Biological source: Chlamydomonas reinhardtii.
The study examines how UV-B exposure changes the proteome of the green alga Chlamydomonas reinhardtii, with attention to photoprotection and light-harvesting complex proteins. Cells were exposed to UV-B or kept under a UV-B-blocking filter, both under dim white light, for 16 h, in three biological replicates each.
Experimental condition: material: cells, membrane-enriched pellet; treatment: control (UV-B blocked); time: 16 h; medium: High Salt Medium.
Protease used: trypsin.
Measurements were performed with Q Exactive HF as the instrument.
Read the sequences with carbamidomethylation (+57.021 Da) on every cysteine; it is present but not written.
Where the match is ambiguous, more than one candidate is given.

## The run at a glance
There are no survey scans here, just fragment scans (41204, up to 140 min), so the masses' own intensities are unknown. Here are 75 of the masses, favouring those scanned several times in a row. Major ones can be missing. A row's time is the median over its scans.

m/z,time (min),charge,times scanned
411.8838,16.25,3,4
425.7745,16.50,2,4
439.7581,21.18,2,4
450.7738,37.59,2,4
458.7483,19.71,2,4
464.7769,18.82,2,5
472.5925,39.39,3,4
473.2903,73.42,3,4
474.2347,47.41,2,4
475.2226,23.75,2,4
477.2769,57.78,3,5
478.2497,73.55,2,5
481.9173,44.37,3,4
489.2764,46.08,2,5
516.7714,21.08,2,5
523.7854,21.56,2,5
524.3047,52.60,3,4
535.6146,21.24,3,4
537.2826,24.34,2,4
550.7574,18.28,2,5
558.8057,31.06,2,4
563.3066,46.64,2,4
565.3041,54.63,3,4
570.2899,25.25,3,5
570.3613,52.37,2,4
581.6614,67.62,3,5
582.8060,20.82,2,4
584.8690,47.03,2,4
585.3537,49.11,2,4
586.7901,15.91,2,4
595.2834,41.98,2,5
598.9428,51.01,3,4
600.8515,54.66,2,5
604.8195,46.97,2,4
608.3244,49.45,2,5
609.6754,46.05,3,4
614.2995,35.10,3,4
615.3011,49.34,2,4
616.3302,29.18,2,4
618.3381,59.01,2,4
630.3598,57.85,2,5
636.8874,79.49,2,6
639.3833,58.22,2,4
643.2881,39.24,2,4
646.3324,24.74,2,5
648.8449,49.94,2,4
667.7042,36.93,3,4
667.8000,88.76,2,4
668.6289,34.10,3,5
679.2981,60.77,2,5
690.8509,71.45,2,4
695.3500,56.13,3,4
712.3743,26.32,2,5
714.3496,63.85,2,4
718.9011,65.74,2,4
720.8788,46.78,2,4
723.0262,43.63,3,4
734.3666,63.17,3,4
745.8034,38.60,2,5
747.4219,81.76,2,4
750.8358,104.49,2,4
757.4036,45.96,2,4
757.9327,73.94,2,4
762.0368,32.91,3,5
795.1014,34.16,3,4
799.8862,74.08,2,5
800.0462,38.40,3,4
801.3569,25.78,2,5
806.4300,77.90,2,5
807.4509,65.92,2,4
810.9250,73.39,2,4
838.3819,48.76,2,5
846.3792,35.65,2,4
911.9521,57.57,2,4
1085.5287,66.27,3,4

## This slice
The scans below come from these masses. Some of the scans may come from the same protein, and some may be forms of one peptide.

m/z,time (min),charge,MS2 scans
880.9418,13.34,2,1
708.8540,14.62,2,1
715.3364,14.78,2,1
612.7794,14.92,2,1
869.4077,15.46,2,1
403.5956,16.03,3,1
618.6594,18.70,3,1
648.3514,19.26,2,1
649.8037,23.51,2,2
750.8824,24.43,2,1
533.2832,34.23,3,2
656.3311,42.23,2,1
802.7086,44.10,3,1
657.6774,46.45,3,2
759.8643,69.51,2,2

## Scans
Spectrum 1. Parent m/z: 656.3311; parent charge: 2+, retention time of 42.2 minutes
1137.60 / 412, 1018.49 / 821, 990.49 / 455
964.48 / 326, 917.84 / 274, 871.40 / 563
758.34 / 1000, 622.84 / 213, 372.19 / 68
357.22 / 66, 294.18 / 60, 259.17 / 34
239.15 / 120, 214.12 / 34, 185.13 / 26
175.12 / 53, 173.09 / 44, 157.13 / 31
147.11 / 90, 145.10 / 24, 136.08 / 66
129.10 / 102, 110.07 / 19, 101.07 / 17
Sequence: EREVEDLFFK
Probability correct: 0.90
Peaks accounted for:
1137.60 / 412 "n/a", 1018.49 / 821 "b8", 990.49 / 455 "a8"
964.48 / 326 "n/a", 917.84 / 274 "n/a", 871.40 / 563 "b7"
758.34 / 1000 "b6", 622.84 / 213 "n/a", 372.19 / 68 "n/a"
357.22 / 66 "n/a", 294.18 / 60 "y2", 259.17 / 34 "n/a"
239.15 / 120 "n/a", 214.12 / 34 "n/a", 185.13 / 26 "n/a"
175.12 / 53 "n/a", 173.09 / 44 "n/a", 157.13 / 31 "n/a"
147.11 / 90 "y1", 145.10 / 24 "n/a", 136.08 / 66 "n/a"
129.10 / 102 "y1-H2O", 110.07 / 19 "n/a", 101.07 / 17 "n/a"

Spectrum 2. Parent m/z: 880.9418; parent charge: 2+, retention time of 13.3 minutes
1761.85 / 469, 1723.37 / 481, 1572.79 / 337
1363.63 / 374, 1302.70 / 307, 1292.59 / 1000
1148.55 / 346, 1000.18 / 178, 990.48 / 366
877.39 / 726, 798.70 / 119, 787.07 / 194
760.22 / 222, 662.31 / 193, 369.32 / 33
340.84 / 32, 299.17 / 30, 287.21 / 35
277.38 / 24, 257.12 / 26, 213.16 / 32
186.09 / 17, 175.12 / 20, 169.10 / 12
Sequence: VLGQAGSSALSQNQSGEK
Probability correct: 0.90
Peaks accounted for:
1761.85 / 469 "n/a", 1723.37 / 481 "n/a", 1572.79 / 337 "n/a"
1363.63 / 374 "y14", 1302.70 / 307 "n/a", 1292.59 / 1000 "y13"
1148.55 / 346 "y11", 1000.18 / 178 "n/a", 990.48 / 366 "y9"
877.39 / 726 "y8", 798.70 / 119 "n/a", 787.07 / 194 "n/a"
760.22 / 222 "n/a", 662.31 / 193 "y6", 369.32 / 33 "n/a"
340.84 / 32 "n/a", 299.17 / 30 "n/a", 287.21 / 35 "n/a"
277.38 / 24 "n/a", 257.12 / 26 "int(GQA)", 213.16 / 32 "b2"
186.09 / 17 "int(GQ)", 175.12 / 20 "n/a", 169.10 / 12 "n/a"

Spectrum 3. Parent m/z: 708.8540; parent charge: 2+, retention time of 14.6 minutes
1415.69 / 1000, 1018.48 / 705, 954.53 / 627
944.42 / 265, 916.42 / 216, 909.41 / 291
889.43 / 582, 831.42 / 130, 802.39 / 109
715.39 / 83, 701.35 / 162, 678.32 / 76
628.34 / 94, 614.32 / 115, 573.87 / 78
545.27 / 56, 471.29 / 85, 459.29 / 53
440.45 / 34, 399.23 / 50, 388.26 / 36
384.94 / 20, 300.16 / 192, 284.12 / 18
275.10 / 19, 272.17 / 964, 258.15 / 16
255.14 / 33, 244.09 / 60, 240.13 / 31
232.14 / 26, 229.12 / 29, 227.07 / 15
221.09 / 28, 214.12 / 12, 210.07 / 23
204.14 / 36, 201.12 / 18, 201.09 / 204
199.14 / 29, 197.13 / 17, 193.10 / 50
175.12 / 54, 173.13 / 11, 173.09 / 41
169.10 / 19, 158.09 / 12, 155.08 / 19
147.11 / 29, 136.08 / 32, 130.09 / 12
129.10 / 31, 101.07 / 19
Sequence: AEVVESTSGGLDPR
Probability correct: 0.99
Peaks accounted for:
1415.69 / 1000 "n/a", 1018.48 / 705 "y10", 954.53 / 627 "n/a"
944.42 / 265 "n/a", 916.42 / 216 "n/a", 909.41 / 291 "n/a"
889.43 / 582 "y9", 831.42 / 130 "n/a", 802.39 / 109 "y8"
715.39 / 83 "n/a", 701.35 / 162 "y7", 678.32 / 76 "n/a"
628.34 / 94 "n/a", 614.32 / 115 "y6", 573.87 / 78 "n/a"
545.27 / 56 "n/a", 471.29 / 85 "n/a", 459.29 / 53 "n/a"
440.45 / 34 "n/a", 399.23 / 50 "b4", 388.26 / 36 "n/a"
384.94 / 20 "n/a", 300.16 / 192 "b3", 284.12 / 18 "n/a"
275.10 / 19 "n/a", 272.17 / 964 "y2", 258.15 / 16 "n/a"
255.14 / 33 "y2-NH3", 244.09 / 60 "n/a", 240.13 / 31 "n/a"
232.14 / 26 "n/a", 229.12 / 29 "int(EV)", 227.07 / 15 "n/a"
221.09 / 28 "n/a", 214.12 / 12 "n/a", 210.07 / 23 "n/a"
204.14 / 36 "n/a", 201.12 / 18 "int(EV-CO)", 201.09 / 204 "b2"
199.14 / 29 "int(VV)", 197.13 / 17 "n/a", 193.10 / 50 "n/a"
175.12 / 54 "y1", 173.13 / 11 "n/a", 173.09 / 41 "a2"
169.10 / 19 "n/a", 158.09 / 12 "y1-NH3", 155.08 / 19 "n/a"
147.11 / 29 "n/a", 136.08 / 32 "n/a", 130.09 / 12 "n/a"
129.10 / 31 "n/a", 101.07 / 19 "n/a"

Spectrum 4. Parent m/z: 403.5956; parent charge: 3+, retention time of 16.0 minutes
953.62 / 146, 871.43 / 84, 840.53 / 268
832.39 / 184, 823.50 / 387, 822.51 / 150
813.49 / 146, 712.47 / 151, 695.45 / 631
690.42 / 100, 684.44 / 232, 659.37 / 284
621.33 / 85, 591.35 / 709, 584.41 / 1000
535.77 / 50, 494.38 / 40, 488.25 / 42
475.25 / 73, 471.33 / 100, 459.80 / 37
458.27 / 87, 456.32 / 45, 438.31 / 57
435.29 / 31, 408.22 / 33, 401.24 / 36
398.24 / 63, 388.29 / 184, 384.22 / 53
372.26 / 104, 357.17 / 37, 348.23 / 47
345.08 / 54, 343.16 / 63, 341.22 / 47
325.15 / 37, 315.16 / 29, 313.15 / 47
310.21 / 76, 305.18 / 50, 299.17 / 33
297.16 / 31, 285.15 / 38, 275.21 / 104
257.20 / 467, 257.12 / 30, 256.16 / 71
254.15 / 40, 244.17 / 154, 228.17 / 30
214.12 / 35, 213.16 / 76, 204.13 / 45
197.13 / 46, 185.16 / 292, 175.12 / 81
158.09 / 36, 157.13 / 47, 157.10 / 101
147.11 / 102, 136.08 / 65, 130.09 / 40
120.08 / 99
Sequence: GVVLQQPVLKK
Probability correct: 0.99
Peaks accounted for:
953.62 / 146 "y8", 871.43 / 84 "n/a", 840.53 / 268 "y7"
832.39 / 184 "n/a", 823.50 / 387 "y7-NH3", 822.51 / 150 "n/a"
813.49 / 146 "n/a", 712.47 / 151 "y6", 695.45 / 631 "y6-NH3"
690.42 / 100 "n/a", 684.44 / 232 "n/a", 659.37 / 284 "n/a"
621.33 / 85 "n/a", 591.35 / 709 "n/a", 584.41 / 1000 "y5"
535.77 / 50 "n/a", 494.38 / 40 "n/a", 488.25 / 42 "n/a"
475.25 / 73 "n/a", 471.33 / 100 "n/a", 459.80 / 37 "n/a"
458.27 / 87 "n/a", 456.32 / 45 "n/a", 438.31 / 57 "int(PVLK)"
435.29 / 31 "n/a", 408.22 / 33 "n/a", 401.24 / 36 "n/a"
398.24 / 63 "n/a", 388.29 / 184 "y3", 384.22 / 53 "n/a"
372.26 / 104 "n/a", 357.17 / 37 "n/a", 348.23 / 47 "y6-NH3^2+"
345.08 / 54 "n/a", 343.16 / 63 "n/a", 341.22 / 47 "int(VLQ)"
325.15 / 37 "n/a", 315.16 / 29 "n/a", 313.15 / 47 "n/a"
310.21 / 76 "int(PVL)", 305.18 / 50 "n/a", 299.17 / 33 "n/a"
297.16 / 31 "n/a", 285.15 / 38 "n/a", 275.21 / 104 "y2"
257.20 / 467 "y2-H2O", 257.12 / 30 "int(QQ)", 256.16 / 71 "b3"
254.15 / 40 "n/a", 244.17 / 154 "n/a", 228.17 / 30 "a3"
214.12 / 35 "n/a", 213.16 / 76 "int(VL)", 204.13 / 45 "n/a"
197.13 / 46 "int(PV)", 185.16 / 292 "int(VL-CO)", 175.12 / 81 "n/a"
158.09 / 36 "n/a", 157.13 / 47 "n/a", 157.10 / 101 "b2"
147.11 / 102 "y1", 136.08 / 65 "n/a", 130.09 / 40 "y1-NH3"
120.08 / 99 "n/a"

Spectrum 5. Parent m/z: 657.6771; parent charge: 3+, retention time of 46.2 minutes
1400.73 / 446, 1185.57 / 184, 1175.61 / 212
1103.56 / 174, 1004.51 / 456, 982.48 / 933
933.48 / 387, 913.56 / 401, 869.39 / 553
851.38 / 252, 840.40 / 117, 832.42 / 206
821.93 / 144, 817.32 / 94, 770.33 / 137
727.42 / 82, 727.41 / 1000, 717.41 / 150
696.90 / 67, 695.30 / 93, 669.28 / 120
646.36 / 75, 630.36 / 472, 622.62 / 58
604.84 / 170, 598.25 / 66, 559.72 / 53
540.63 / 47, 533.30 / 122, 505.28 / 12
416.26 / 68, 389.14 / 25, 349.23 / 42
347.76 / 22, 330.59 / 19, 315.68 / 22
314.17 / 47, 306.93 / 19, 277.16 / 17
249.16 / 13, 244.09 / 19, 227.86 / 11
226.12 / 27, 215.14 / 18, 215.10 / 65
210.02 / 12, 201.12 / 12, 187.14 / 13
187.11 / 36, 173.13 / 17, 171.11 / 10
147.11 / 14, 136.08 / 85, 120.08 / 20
Sequence: AATGCHATVIYVPPPFAAK
Probability correct: 0.99
Peaks accounted for:
1400.73 / 446 "n/a", 1185.57 / 184 "n/a", 1175.61 / 212 "n/a"
1103.56 / 174 "n/a", 1004.51 / 456 "n/a", 982.48 / 933 "b10"
933.48 / 387 "n/a", 913.56 / 401 "n/a", 869.39 / 553 "b9"
851.38 / 252 "b9-H2O", 840.40 / 117 "n/a", 832.42 / 206 "n/a"
821.93 / 144 "n/a", 817.32 / 94 "n/a", 770.33 / 137 "b8"
727.42 / 82 "n/a", 727.41 / 1000 "y7", 717.41 / 150 "n/a"
696.90 / 67 "n/a", 695.30 / 93 "n/a", 669.28 / 120 "b7"
646.36 / 75 "n/a", 630.36 / 472 "y6", 622.62 / 58 "n/a"
604.84 / 170 "n/a", 598.25 / 66 "b6", 559.72 / 53 "n/a"
540.63 / 47 "n/a", 533.30 / 122 "y5", 505.28 / 12 "n/a"
416.26 / 68 "n/a", 389.14 / 25 "n/a", 349.23 / 42 "n/a"
347.76 / 22 "n/a", 330.59 / 19 "n/a", 315.68 / 22 "y6^2+"
314.17 / 47 "n/a", 306.93 / 19 "n/a", 277.16 / 17 "int(IY)"
249.16 / 13 "n/a", 244.09 / 19 "n/a", 227.86 / 11 "n/a"
226.12 / 27 "b3-H2O", 215.14 / 18 "n/a", 215.10 / 65 "n/a"
210.02 / 12 "n/a", 201.12 / 12 "y2-NH3", 187.14 / 13 "n/a"
187.11 / 36 "n/a", 173.13 / 17 "n/a", 171.11 / 10 "n/a"
147.11 / 14 "y1", 136.08 / 85 "Imm-Y", 120.08 / 20 "Imm-F"

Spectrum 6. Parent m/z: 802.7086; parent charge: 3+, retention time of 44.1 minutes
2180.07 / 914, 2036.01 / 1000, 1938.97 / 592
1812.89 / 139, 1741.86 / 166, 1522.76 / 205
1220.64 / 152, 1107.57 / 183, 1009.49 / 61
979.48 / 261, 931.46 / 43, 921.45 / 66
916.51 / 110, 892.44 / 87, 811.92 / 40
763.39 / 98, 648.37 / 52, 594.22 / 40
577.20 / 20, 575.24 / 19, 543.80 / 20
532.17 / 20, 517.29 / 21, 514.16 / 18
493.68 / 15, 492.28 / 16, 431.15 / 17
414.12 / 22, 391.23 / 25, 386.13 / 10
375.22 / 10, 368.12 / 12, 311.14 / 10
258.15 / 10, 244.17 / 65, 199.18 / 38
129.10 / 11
Sequence: DSNNYAGYEATLKSEN[Deamidated]GVTFPK
Probability correct: 0.99
Peaks accounted for:
2180.07 / 914 "n/a", 2036.01 / 1000 "n/a", 1938.97 / 592 "n/a"
1812.89 / 139 "y17", 1741.86 / 166 "y16", 1522.76 / 205 "n/a"
1220.64 / 152 "y11", 1107.57 / 183 "y10", 1009.49 / 61 "n/a"
979.48 / 261 "y9", 931.46 / 43 "n/a", 921.45 / 66 "n/a"
916.51 / 110 "n/a", 892.44 / 87 "y8", 811.92 / 40 "n/a"
763.39 / 98 "y7", 648.37 / 52 "y6", 594.22 / 40 "b5"
577.20 / 20 "b5-NH3", 575.24 / 19 "n/a", 543.80 / 20 "n/a"
532.17 / 20 "n/a", 517.29 / 21 "n/a", 514.16 / 18 "n/a"
493.68 / 15 "n/a", 492.28 / 16 "y4", 431.15 / 17 "b4"
414.12 / 22 "b4-NH3", 391.23 / 25 "y3", 386.13 / 10 "n/a"
375.22 / 10 "n/a", 368.12 / 12 "n/a", 311.14 / 10 "n/a"
258.15 / 10 "int(GVT)", 244.17 / 65 "y2", 199.18 / 38 "n/a"
129.10 / 11 "y1-H2O"

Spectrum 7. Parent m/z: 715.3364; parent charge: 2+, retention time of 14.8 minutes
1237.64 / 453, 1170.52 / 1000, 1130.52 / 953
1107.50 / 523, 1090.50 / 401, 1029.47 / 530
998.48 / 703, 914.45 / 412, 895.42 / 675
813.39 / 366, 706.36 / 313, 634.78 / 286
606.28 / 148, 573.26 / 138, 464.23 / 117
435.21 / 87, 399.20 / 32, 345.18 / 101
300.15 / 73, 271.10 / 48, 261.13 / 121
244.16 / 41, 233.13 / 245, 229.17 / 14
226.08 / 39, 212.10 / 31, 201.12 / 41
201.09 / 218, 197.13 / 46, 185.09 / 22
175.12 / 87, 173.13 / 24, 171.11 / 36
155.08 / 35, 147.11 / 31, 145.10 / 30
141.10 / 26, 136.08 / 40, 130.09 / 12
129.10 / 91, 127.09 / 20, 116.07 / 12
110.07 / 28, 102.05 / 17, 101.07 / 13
Sequence: AEVTDTTTFTSEK
Probability correct: 0.99
Peaks accounted for:
1237.64 / 453 "n/a", 1170.52 / 1000 "n/a", 1130.52 / 953 "y10"
1107.50 / 523 "n/a", 1090.50 / 401 "n/a", 1029.47 / 530 "y9"
998.48 / 703 "n/a", 914.45 / 412 "y8", 895.42 / 675 "n/a"
813.39 / 366 "n/a", 706.36 / 313 "n/a", 634.78 / 286 "n/a"
606.28 / 148 "y11-H2O^2+", 573.26 / 138 "n/a", 464.23 / 117 "y4"
435.21 / 87 "n/a", 399.20 / 32 "n/a", 345.18 / 101 "y3-H2O"
300.15 / 73 "b3", 271.10 / 48 "n/a", 261.13 / 121 "n/a"
244.16 / 41 "n/a", 233.13 / 245 "n/a", 229.17 / 14 "n/a"
226.08 / 39 "n/a", 212.10 / 31 "n/a", 201.12 / 41 "n/a"
201.09 / 218 "b2", 197.13 / 46 "n/a", 185.09 / 22 "n/a"
175.12 / 87 "n/a", 173.13 / 24 "n/a", 171.11 / 36 "n/a"
155.08 / 35 "n/a", 147.11 / 31 "y1", 145.10 / 30 "n/a"
141.10 / 26 "n/a", 136.08 / 40 "n/a", 130.09 / 12 "y1-NH3"
129.10 / 91 "y1-H2O", 127.09 / 20 "n/a", 116.07 / 12 "n/a"
110.07 / 28 "n/a", 102.05 / 17 "Imm-E", 101.07 / 13 "n/a"

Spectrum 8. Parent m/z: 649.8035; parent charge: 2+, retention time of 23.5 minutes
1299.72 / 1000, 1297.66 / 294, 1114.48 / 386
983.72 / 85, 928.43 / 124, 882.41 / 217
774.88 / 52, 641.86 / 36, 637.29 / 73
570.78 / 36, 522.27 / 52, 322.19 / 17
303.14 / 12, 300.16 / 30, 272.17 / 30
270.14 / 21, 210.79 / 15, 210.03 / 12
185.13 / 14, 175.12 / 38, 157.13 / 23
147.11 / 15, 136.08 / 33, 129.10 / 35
Sequence: AIDAYQDAEFR
Probability correct: 0.99
Peaks accounted for:
1299.72 / 1000 "n/a", 1297.66 / 294 "n/a", 1114.48 / 386 "y9"
983.72 / 85 "n/a", 928.43 / 124 "y7", 882.41 / 217 "n/a"
774.88 / 52 "n/a", 641.86 / 36 "n/a", 637.29 / 73 "y5"
570.78 / 36 "n/a", 522.27 / 52 "y4", 322.19 / 17 "y2"
303.14 / 12 "n/a", 300.16 / 30 "b3", 272.17 / 30 "n/a"
270.14 / 21 "n/a", 210.79 / 15 "n/a", 210.03 / 12 "n/a"
185.13 / 14 "b2", 175.12 / 38 "y1", 157.13 / 23 "a2"
147.11 / 15 "n/a", 136.08 / 33 "Imm-Y", 129.10 / 35 "n/a"

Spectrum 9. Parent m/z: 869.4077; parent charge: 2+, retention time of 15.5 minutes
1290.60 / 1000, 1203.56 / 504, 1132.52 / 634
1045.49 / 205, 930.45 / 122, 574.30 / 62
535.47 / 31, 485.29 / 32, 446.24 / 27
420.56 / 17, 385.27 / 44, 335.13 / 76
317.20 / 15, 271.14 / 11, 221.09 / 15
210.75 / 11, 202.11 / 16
Sequence: YGNLSASDEQVQEAAR
Probability correct: 0.99
Peaks accounted for:
1290.60 / 1000 "y12", 1203.56 / 504 "y11", 1132.52 / 634 "y10"
1045.49 / 205 "y9", 930.45 / 122 "n/a", 574.30 / 62 "y5"
535.47 / 31 "n/a", 485.29 / 32 "n/a", 446.24 / 27 "y4"
420.56 / 17 "n/a", 385.27 / 44 "n/a", 335.13 / 76 "b3"
317.20 / 15 "y3", 271.14 / 11 "n/a", 221.09 / 15 "b2"
210.75 / 11 "n/a", 202.11 / 16 "n/a"

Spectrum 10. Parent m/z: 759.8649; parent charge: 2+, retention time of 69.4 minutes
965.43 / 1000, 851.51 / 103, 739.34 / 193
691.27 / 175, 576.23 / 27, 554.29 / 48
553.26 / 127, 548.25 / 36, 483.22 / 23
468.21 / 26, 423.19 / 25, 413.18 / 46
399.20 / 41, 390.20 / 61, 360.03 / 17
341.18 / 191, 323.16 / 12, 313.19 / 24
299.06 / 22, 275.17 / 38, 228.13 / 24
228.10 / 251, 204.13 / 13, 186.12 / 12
Sequence: [Formyl]-AGALNVPEWYDAGK
Probability correct: 0.85
Next best: something else 0.15
Peaks accounted for:
965.43 / 1000 "y8", 851.51 / 103 "n/a", 739.34 / 193 "y6"
691.27 / 175 "int(PEWYD)", 576.23 / 27 "n/a", 554.29 / 48 "b6"
553.26 / 127 "y5", 548.25 / 36 "n/a", 483.22 / 23 "y8^2+"
468.21 / 26 "n/a", 423.19 / 25 "n/a", 413.18 / 46 "int(PEW)"
399.20 / 41 "n/a", 390.20 / 61 "y4", 360.03 / 17 "n/a"
341.18 / 191 "b4", 323.16 / 12 "n/a", 313.19 / 24 "a4"
299.06 / 22 "n/a", 275.17 / 38 "y3", 228.13 / 24 "int(LN)"
228.10 / 251 "b3", 204.13 / 13 "y2", 186.12 / 12 "y2-H2O"

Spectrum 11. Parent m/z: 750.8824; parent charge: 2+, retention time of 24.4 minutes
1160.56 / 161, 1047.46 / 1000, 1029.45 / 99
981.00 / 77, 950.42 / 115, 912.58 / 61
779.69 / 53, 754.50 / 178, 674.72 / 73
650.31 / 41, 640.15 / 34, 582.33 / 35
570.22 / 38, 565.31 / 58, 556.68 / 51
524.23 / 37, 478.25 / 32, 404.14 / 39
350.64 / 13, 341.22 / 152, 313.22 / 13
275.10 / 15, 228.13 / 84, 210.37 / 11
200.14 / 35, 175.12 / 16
Sequence: NLILPGGGEGDTTEK
Probability correct: 0.90
Peaks accounted for:
1160.56 / 161 "y12", 1047.46 / 1000 "y11", 1029.45 / 99 "y11-H2O"
981.00 / 77 "n/a", 950.42 / 115 "y10", 912.58 / 61 "n/a"
779.69 / 53 "n/a", 754.50 / 178 "n/a", 674.72 / 73 "n/a"
650.31 / 41 "n/a", 640.15 / 34 "n/a", 582.33 / 35 "n/a"
570.22 / 38 "n/a", 565.31 / 58 "n/a", 556.68 / 51 "n/a"
524.23 / 37 "y11^2+", 478.25 / 32 "y4", 404.14 / 39 "n/a"
350.64 / 13 "n/a", 341.22 / 152 "b3", 313.22 / 13 "a3"
275.10 / 15 "n/a", 228.13 / 84 "b2", 210.37 / 11 "n/a"
200.14 / 35 "a2", 175.12 / 16 "n/a"

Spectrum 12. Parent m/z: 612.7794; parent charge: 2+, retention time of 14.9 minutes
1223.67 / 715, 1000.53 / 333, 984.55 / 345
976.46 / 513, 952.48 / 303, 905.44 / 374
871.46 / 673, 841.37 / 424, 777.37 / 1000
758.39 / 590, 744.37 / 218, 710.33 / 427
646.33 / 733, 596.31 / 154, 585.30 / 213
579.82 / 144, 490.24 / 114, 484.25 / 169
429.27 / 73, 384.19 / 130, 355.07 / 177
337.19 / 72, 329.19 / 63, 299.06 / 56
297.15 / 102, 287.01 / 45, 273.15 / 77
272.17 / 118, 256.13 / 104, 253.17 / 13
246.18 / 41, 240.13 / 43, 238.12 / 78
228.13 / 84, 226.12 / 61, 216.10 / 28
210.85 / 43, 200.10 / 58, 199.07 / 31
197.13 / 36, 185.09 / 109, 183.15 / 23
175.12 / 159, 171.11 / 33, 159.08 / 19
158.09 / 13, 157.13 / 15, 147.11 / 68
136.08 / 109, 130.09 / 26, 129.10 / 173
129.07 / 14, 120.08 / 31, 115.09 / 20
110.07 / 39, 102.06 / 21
Sequence: SPAQMGVTM[Oxidation]MR
Probability correct: 0.55
Next best: SPAQMGVTMM[Oxidation]R 0.45
Same sequence; the site is what is uncertain.
Fragments explained for the leading candidate:
1223.67 / 715 "n/a", 1000.53 / 333 "n/a", 984.55 / 345 "n/a"
976.46 / 513 "y9-CH4SO", 952.48 / 303 "n/a", 905.44 / 374 "n/a"
871.46 / 673 "n/a", 841.37 / 424 "y7", 777.37 / 1000 "y7-CH4SO"
758.39 / 590 "n/a", 744.37 / 218 "n/a", 710.33 / 427 "y6"
646.33 / 733 "y6-CH4SO", 596.31 / 154 "n/a", 585.30 / 213 "n/a"
579.82 / 144 "n/a", 490.24 / 114 "y4-CH4SO", 484.25 / 169 "n/a"
429.27 / 73 "n/a", 384.19 / 130 "b4", 355.07 / 177 "n/a"
337.19 / 72 "n/a", 329.19 / 63 "n/a", 299.06 / 56 "n/a"
297.15 / 102 "n/a", 287.01 / 45 "n/a", 273.15 / 77 "n/a"
272.17 / 118 "n/a", 256.13 / 104 "b3", 253.17 / 13 "n/a"
246.18 / 41 "n/a", 240.13 / 43 "n/a", 238.12 / 78 "b3-H2O"
228.13 / 84 "a3", 226.12 / 61 "n/a", 216.10 / 28 "n/a"
210.85 / 43 "n/a", 200.10 / 58 "n/a", 199.07 / 31 "n/a"
197.13 / 36 "n/a", 185.09 / 109 "b2", 183.15 / 23 "n/a"
175.12 / 159 "y1", 171.11 / 33 "n/a", 159.08 / 19 "n/a"
158.09 / 13 "y1-NH3", 157.13 / 15 "n/a", 147.11 / 68 "n/a"
136.08 / 109 "n/a", 130.09 / 26 "n/a", 129.10 / 173 "n/a"
129.07 / 14 "n/a", 120.08 / 31 "n/a", 115.09 / 20 "n/a"
110.07 / 39 "n/a", 102.06 / 21 "n/a"

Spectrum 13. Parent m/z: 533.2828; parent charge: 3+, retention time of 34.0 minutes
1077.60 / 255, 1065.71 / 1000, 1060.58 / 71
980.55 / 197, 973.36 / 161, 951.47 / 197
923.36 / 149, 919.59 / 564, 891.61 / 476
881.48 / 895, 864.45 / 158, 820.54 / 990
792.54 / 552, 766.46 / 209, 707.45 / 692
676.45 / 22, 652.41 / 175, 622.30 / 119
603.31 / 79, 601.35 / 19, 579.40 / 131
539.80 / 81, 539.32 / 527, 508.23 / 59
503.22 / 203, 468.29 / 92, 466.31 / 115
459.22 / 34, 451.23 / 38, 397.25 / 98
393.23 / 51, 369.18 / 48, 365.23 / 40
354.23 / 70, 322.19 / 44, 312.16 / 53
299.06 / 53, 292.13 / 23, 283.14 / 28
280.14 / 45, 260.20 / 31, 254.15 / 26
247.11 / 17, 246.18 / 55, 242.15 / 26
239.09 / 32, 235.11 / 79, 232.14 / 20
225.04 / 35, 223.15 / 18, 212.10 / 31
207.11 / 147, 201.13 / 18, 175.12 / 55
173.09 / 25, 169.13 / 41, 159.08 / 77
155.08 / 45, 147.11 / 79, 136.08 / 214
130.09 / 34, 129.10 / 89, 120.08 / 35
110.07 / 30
Sequence: YATGAGPVDNLAAHLK
Probability correct: 0.99
Peaks accounted for:
1077.60 / 255 "y10", 1065.71 / 1000 "n/a", 1060.58 / 71 "y10-NH3"
980.55 / 197 "y9", 973.36 / 161 "n/a", 951.47 / 197 "n/a"
923.36 / 149 "n/a", 919.59 / 564 "n/a", 891.61 / 476 "n/a"
881.48 / 895 "y8", 864.45 / 158 "y8-NH3", 820.54 / 990 "n/a"
792.54 / 552 "n/a", 766.46 / 209 "y7", 707.45 / 692 "n/a"
676.45 / 22 "n/a", 652.41 / 175 "y6", 622.30 / 119 "n/a"
603.31 / 79 "n/a", 601.35 / 19 "n/a", 579.40 / 131 "n/a"
539.80 / 81 "n/a", 539.32 / 527 "y5", 508.23 / 59 "n/a"
503.22 / 203 "b6-H2O", 468.29 / 92 "y4", 466.31 / 115 "n/a"
459.22 / 34 "n/a", 451.23 / 38 "n/a", 397.25 / 98 "y3"
393.23 / 51 "int(LAAH)", 369.18 / 48 "int(GPVD)", 365.23 / 40 "n/a"
354.23 / 70 "n/a", 322.19 / 44 "n/a", 312.16 / 53 "int(PVD)"
299.06 / 53 "n/a", 292.13 / 23 "n/a", 283.14 / 28 "int(GAGP)"
280.14 / 45 "int(AAH)", 260.20 / 31 "y2", 254.15 / 26 "int(GPV)"
247.11 / 17 "n/a", 246.18 / 55 "n/a", 242.15 / 26 "n/a"
239.09 / 32 "n/a", 235.11 / 79 "b2", 232.14 / 20 "n/a"
225.04 / 35 "n/a", 223.15 / 18 "n/a", 212.10 / 31 "n/a"
207.11 / 147 "a2", 201.13 / 18 "n/a", 175.12 / 55 "n/a"
173.09 / 25 "n/a", 169.13 / 41 "n/a", 159.08 / 77 "n/a"
155.08 / 45 "n/a", 147.11 / 79 "y1", 136.08 / 214 "Imm-Y"
130.09 / 34 "y1-NH3", 129.10 / 89 "y1-H2O", 120.08 / 35 "n/a"
110.07 / 30 "Imm-H"
Further peaks fit a co-eluting peptide: RPLVLQLVK (2+), giving 246.18 = y2, 466.31 = b4, 579.40 = b5, 707.45 = b6, 820.54 = b7

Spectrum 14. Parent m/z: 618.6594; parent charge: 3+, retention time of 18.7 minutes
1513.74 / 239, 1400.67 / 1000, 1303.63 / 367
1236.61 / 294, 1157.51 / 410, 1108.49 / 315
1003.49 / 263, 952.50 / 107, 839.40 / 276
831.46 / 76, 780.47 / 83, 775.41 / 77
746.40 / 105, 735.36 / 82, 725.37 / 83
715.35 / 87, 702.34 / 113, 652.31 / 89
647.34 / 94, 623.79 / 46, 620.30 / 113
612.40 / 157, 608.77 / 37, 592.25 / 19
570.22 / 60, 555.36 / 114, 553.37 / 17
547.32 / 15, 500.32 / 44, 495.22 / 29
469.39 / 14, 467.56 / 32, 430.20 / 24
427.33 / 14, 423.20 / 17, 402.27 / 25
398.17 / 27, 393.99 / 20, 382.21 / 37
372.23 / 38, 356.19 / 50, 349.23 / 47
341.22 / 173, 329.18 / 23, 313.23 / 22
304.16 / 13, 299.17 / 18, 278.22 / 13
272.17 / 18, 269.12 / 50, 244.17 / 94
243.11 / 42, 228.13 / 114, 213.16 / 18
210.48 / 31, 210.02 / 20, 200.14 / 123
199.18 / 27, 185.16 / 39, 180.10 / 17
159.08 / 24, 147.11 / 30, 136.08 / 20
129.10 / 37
Compared with scan 11, this peptide measures about 353.21 Da heavier. Recurring here: that scan's b2 and b3. Shifted by that mass: scan 11's y4 to 831.46 (y8 here), y10 to 1303.63 (y14 here), y11 to 1400.67 (y15 here), y12 to 1513.74 (y16 here).
Sequence: NLILPGGGEGDTTEKGAPK
Probability correct: 0.99
Peaks accounted for:
1513.74 / 239 "y16", 1400.67 / 1000 "y15", 1303.63 / 367 "y14"
1236.61 / 294 "n/a", 1157.51 / 410 "n/a", 1108.49 / 315 "n/a"
1003.49 / 263 "y10", 952.50 / 107 "n/a", 839.40 / 276 "n/a"
831.46 / 76 "y8", 780.47 / 83 "n/a", 775.41 / 77 "n/a"
746.40 / 105 "n/a", 735.36 / 82 "n/a", 725.37 / 83 "n/a"
715.35 / 87 "n/a", 702.34 / 113 "n/a", 652.31 / 89 "y14^2+"
647.34 / 94 "n/a", 623.79 / 46 "y13^2+", 620.30 / 113 "n/a"
612.40 / 157 "n/a", 608.77 / 37 "n/a", 592.25 / 19 "n/a"
570.22 / 60 "n/a", 555.36 / 114 "n/a", 553.37 / 17 "n/a"
547.32 / 15 "n/a", 500.32 / 44 "y5", 495.22 / 29 "n/a"
469.39 / 14 "n/a", 467.56 / 32 "n/a", 430.20 / 24 "n/a"
427.33 / 14 "n/a", 423.20 / 17 "n/a", 402.27 / 25 "n/a"
398.17 / 27 "int(PGGGE)", 393.99 / 20 "n/a", 382.21 / 37 "n/a"
372.23 / 38 "y4", 356.19 / 50 "n/a", 349.23 / 47 "n/a"
341.22 / 173 "b3", 329.18 / 23 "n/a", 313.23 / 22 "a3"
304.16 / 13 "n/a", 299.17 / 18 "n/a", 278.22 / 13 "n/a"
272.17 / 18 "n/a", 269.12 / 50 "int(PGGG)", 244.17 / 94 "y2"
243.11 / 42 "n/a", 228.13 / 114 "b2", 213.16 / 18 "n/a"
210.48 / 31 "n/a", 210.02 / 20 "n/a", 200.14 / 123 "a2"
199.18 / 27 "n/a", 185.16 / 39 "n/a", 180.10 / 17 "n/a"
159.08 / 24 "n/a", 147.11 / 30 "y1", 136.08 / 20 "n/a"
129.10 / 37 "y1-H2O"

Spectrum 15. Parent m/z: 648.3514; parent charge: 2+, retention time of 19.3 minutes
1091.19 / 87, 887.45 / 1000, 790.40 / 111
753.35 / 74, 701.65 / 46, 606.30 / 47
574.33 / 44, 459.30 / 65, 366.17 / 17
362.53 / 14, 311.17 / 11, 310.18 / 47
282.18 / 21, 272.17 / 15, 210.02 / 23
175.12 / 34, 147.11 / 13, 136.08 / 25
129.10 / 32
Sequence: [Gln->pyro-Glu]-QVVVPTDDGKVR
Probability correct: 0.99
Peaks accounted for:
1091.19 / 87 "n/a", 887.45 / 1000 "y8", 790.40 / 111 "y7"
753.35 / 74 "n/a", 701.65 / 46 "n/a", 606.30 / 47 "n/a"
574.33 / 44 "y5", 459.30 / 65 "y4", 366.17 / 17 "n/a"
362.53 / 14 "n/a", 311.17 / 11 "n/a", 310.18 / 47 "b3"
282.18 / 21 "a3", 272.17 / 15 "n/a", 210.02 / 23 "n/a"
175.12 / 34 "y1", 147.11 / 13 "n/a", 136.08 / 25 "n/a"
129.10 / 32 "n/a"

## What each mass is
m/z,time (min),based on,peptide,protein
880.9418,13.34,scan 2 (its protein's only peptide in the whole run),VLGQAGSSALSQNQSGEK,Protein kinase domain-containing protein (A0A2K3CZC6) (rests on one peptide)
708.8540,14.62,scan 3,AEVVESTSGGLDPR,PETO
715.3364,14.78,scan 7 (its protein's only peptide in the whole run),AEVTDTTTFTSEK,SEC7 domain-containing protein (A0A2K3DE29) (rests on one peptide)
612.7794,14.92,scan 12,SPAQMGVTM[Oxidation]MR (site uncertain),"Succinate--CoA ligase [ADP-forming] subunit alpha, mitochondrial (A8IWJ8)"
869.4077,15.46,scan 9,YGNLSASDEQVQEAAR,Cds1
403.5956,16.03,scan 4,GVVLQQPVLKK,PETO
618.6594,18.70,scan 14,NLILPGGGEGDTTEKGAPK,SAM-dependent MTase RsmB/NOP-type domain-containing protein (A0A2K3DXQ0)
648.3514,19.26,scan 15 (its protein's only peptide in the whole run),[Gln->pyro-Glu]-QVVVPTDDGKVR,Pre-mRNA processing factor 4 (PRP4)-like domain-containing protein (A0A2K3CTQ1) (rests on one peptide)
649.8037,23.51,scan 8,AIDAYQDAEFR,Cds1
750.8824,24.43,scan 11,NLILPGGGEGDTTEK,SAM-dependent MTase RsmB/NOP-type domain-containing protein (A0A2K3DXQ0)
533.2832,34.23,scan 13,YATGAGPVDNLAAHLK,LhcI-4
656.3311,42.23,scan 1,EREVEDLFFK,RRM domain-containing protein (A8HQ72)
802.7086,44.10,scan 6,DSNNYAGYEATLKSEN[Deamidated]GVTFPK,PETO
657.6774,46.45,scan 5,AATGCHATVIYVPPPFAAK,"Succinate--CoA ligase [ADP-forming] subunit alpha, mitochondrial (A8IWJ8)"
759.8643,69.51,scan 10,[Formyl]-AGALNVPEWYDAGK,LhcI-4

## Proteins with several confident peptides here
- Scans 3, 4 and 6: 3 peptides of Cytochrome b6-f complex subunit petO, chloroplastic (PETO, Q9LLC6). These scans cover residues 52-62, 102-115 and 151-172 of its 198 residues.
- Scans 5 and 12: 2 peptides of Succinate--CoA ligase [ADP-forming] subunit alpha, mitochondrial (CHLRE_03g193850v5, A8IWJ8). These scans cover residues 95-113 and 311-321 of its 329 residues.
- Scans 8 and 9: 2 peptides of ATP-binding cassette half-transporter cadmium sensitive 1 (Cds1, Q6VTH1). These scans cover residues 533-543 and 740-755 of its 1062 residues.
- Scans 10 and 13: 2 peptides of Chlorophyll a-b binding protein, chloroplastic (LhcI-4, Q75VY7). These scans cover residues 96-109 and 211-226 of its 243 residues.
- Scans 11 and 14: 2 peptides of SAM-dependent MTase RsmB/NOP-type domain-containing protein (CHLRE_03g179860v5, A0A2K3DXQ0). These scans cover residues 771-789 of its 918 residues.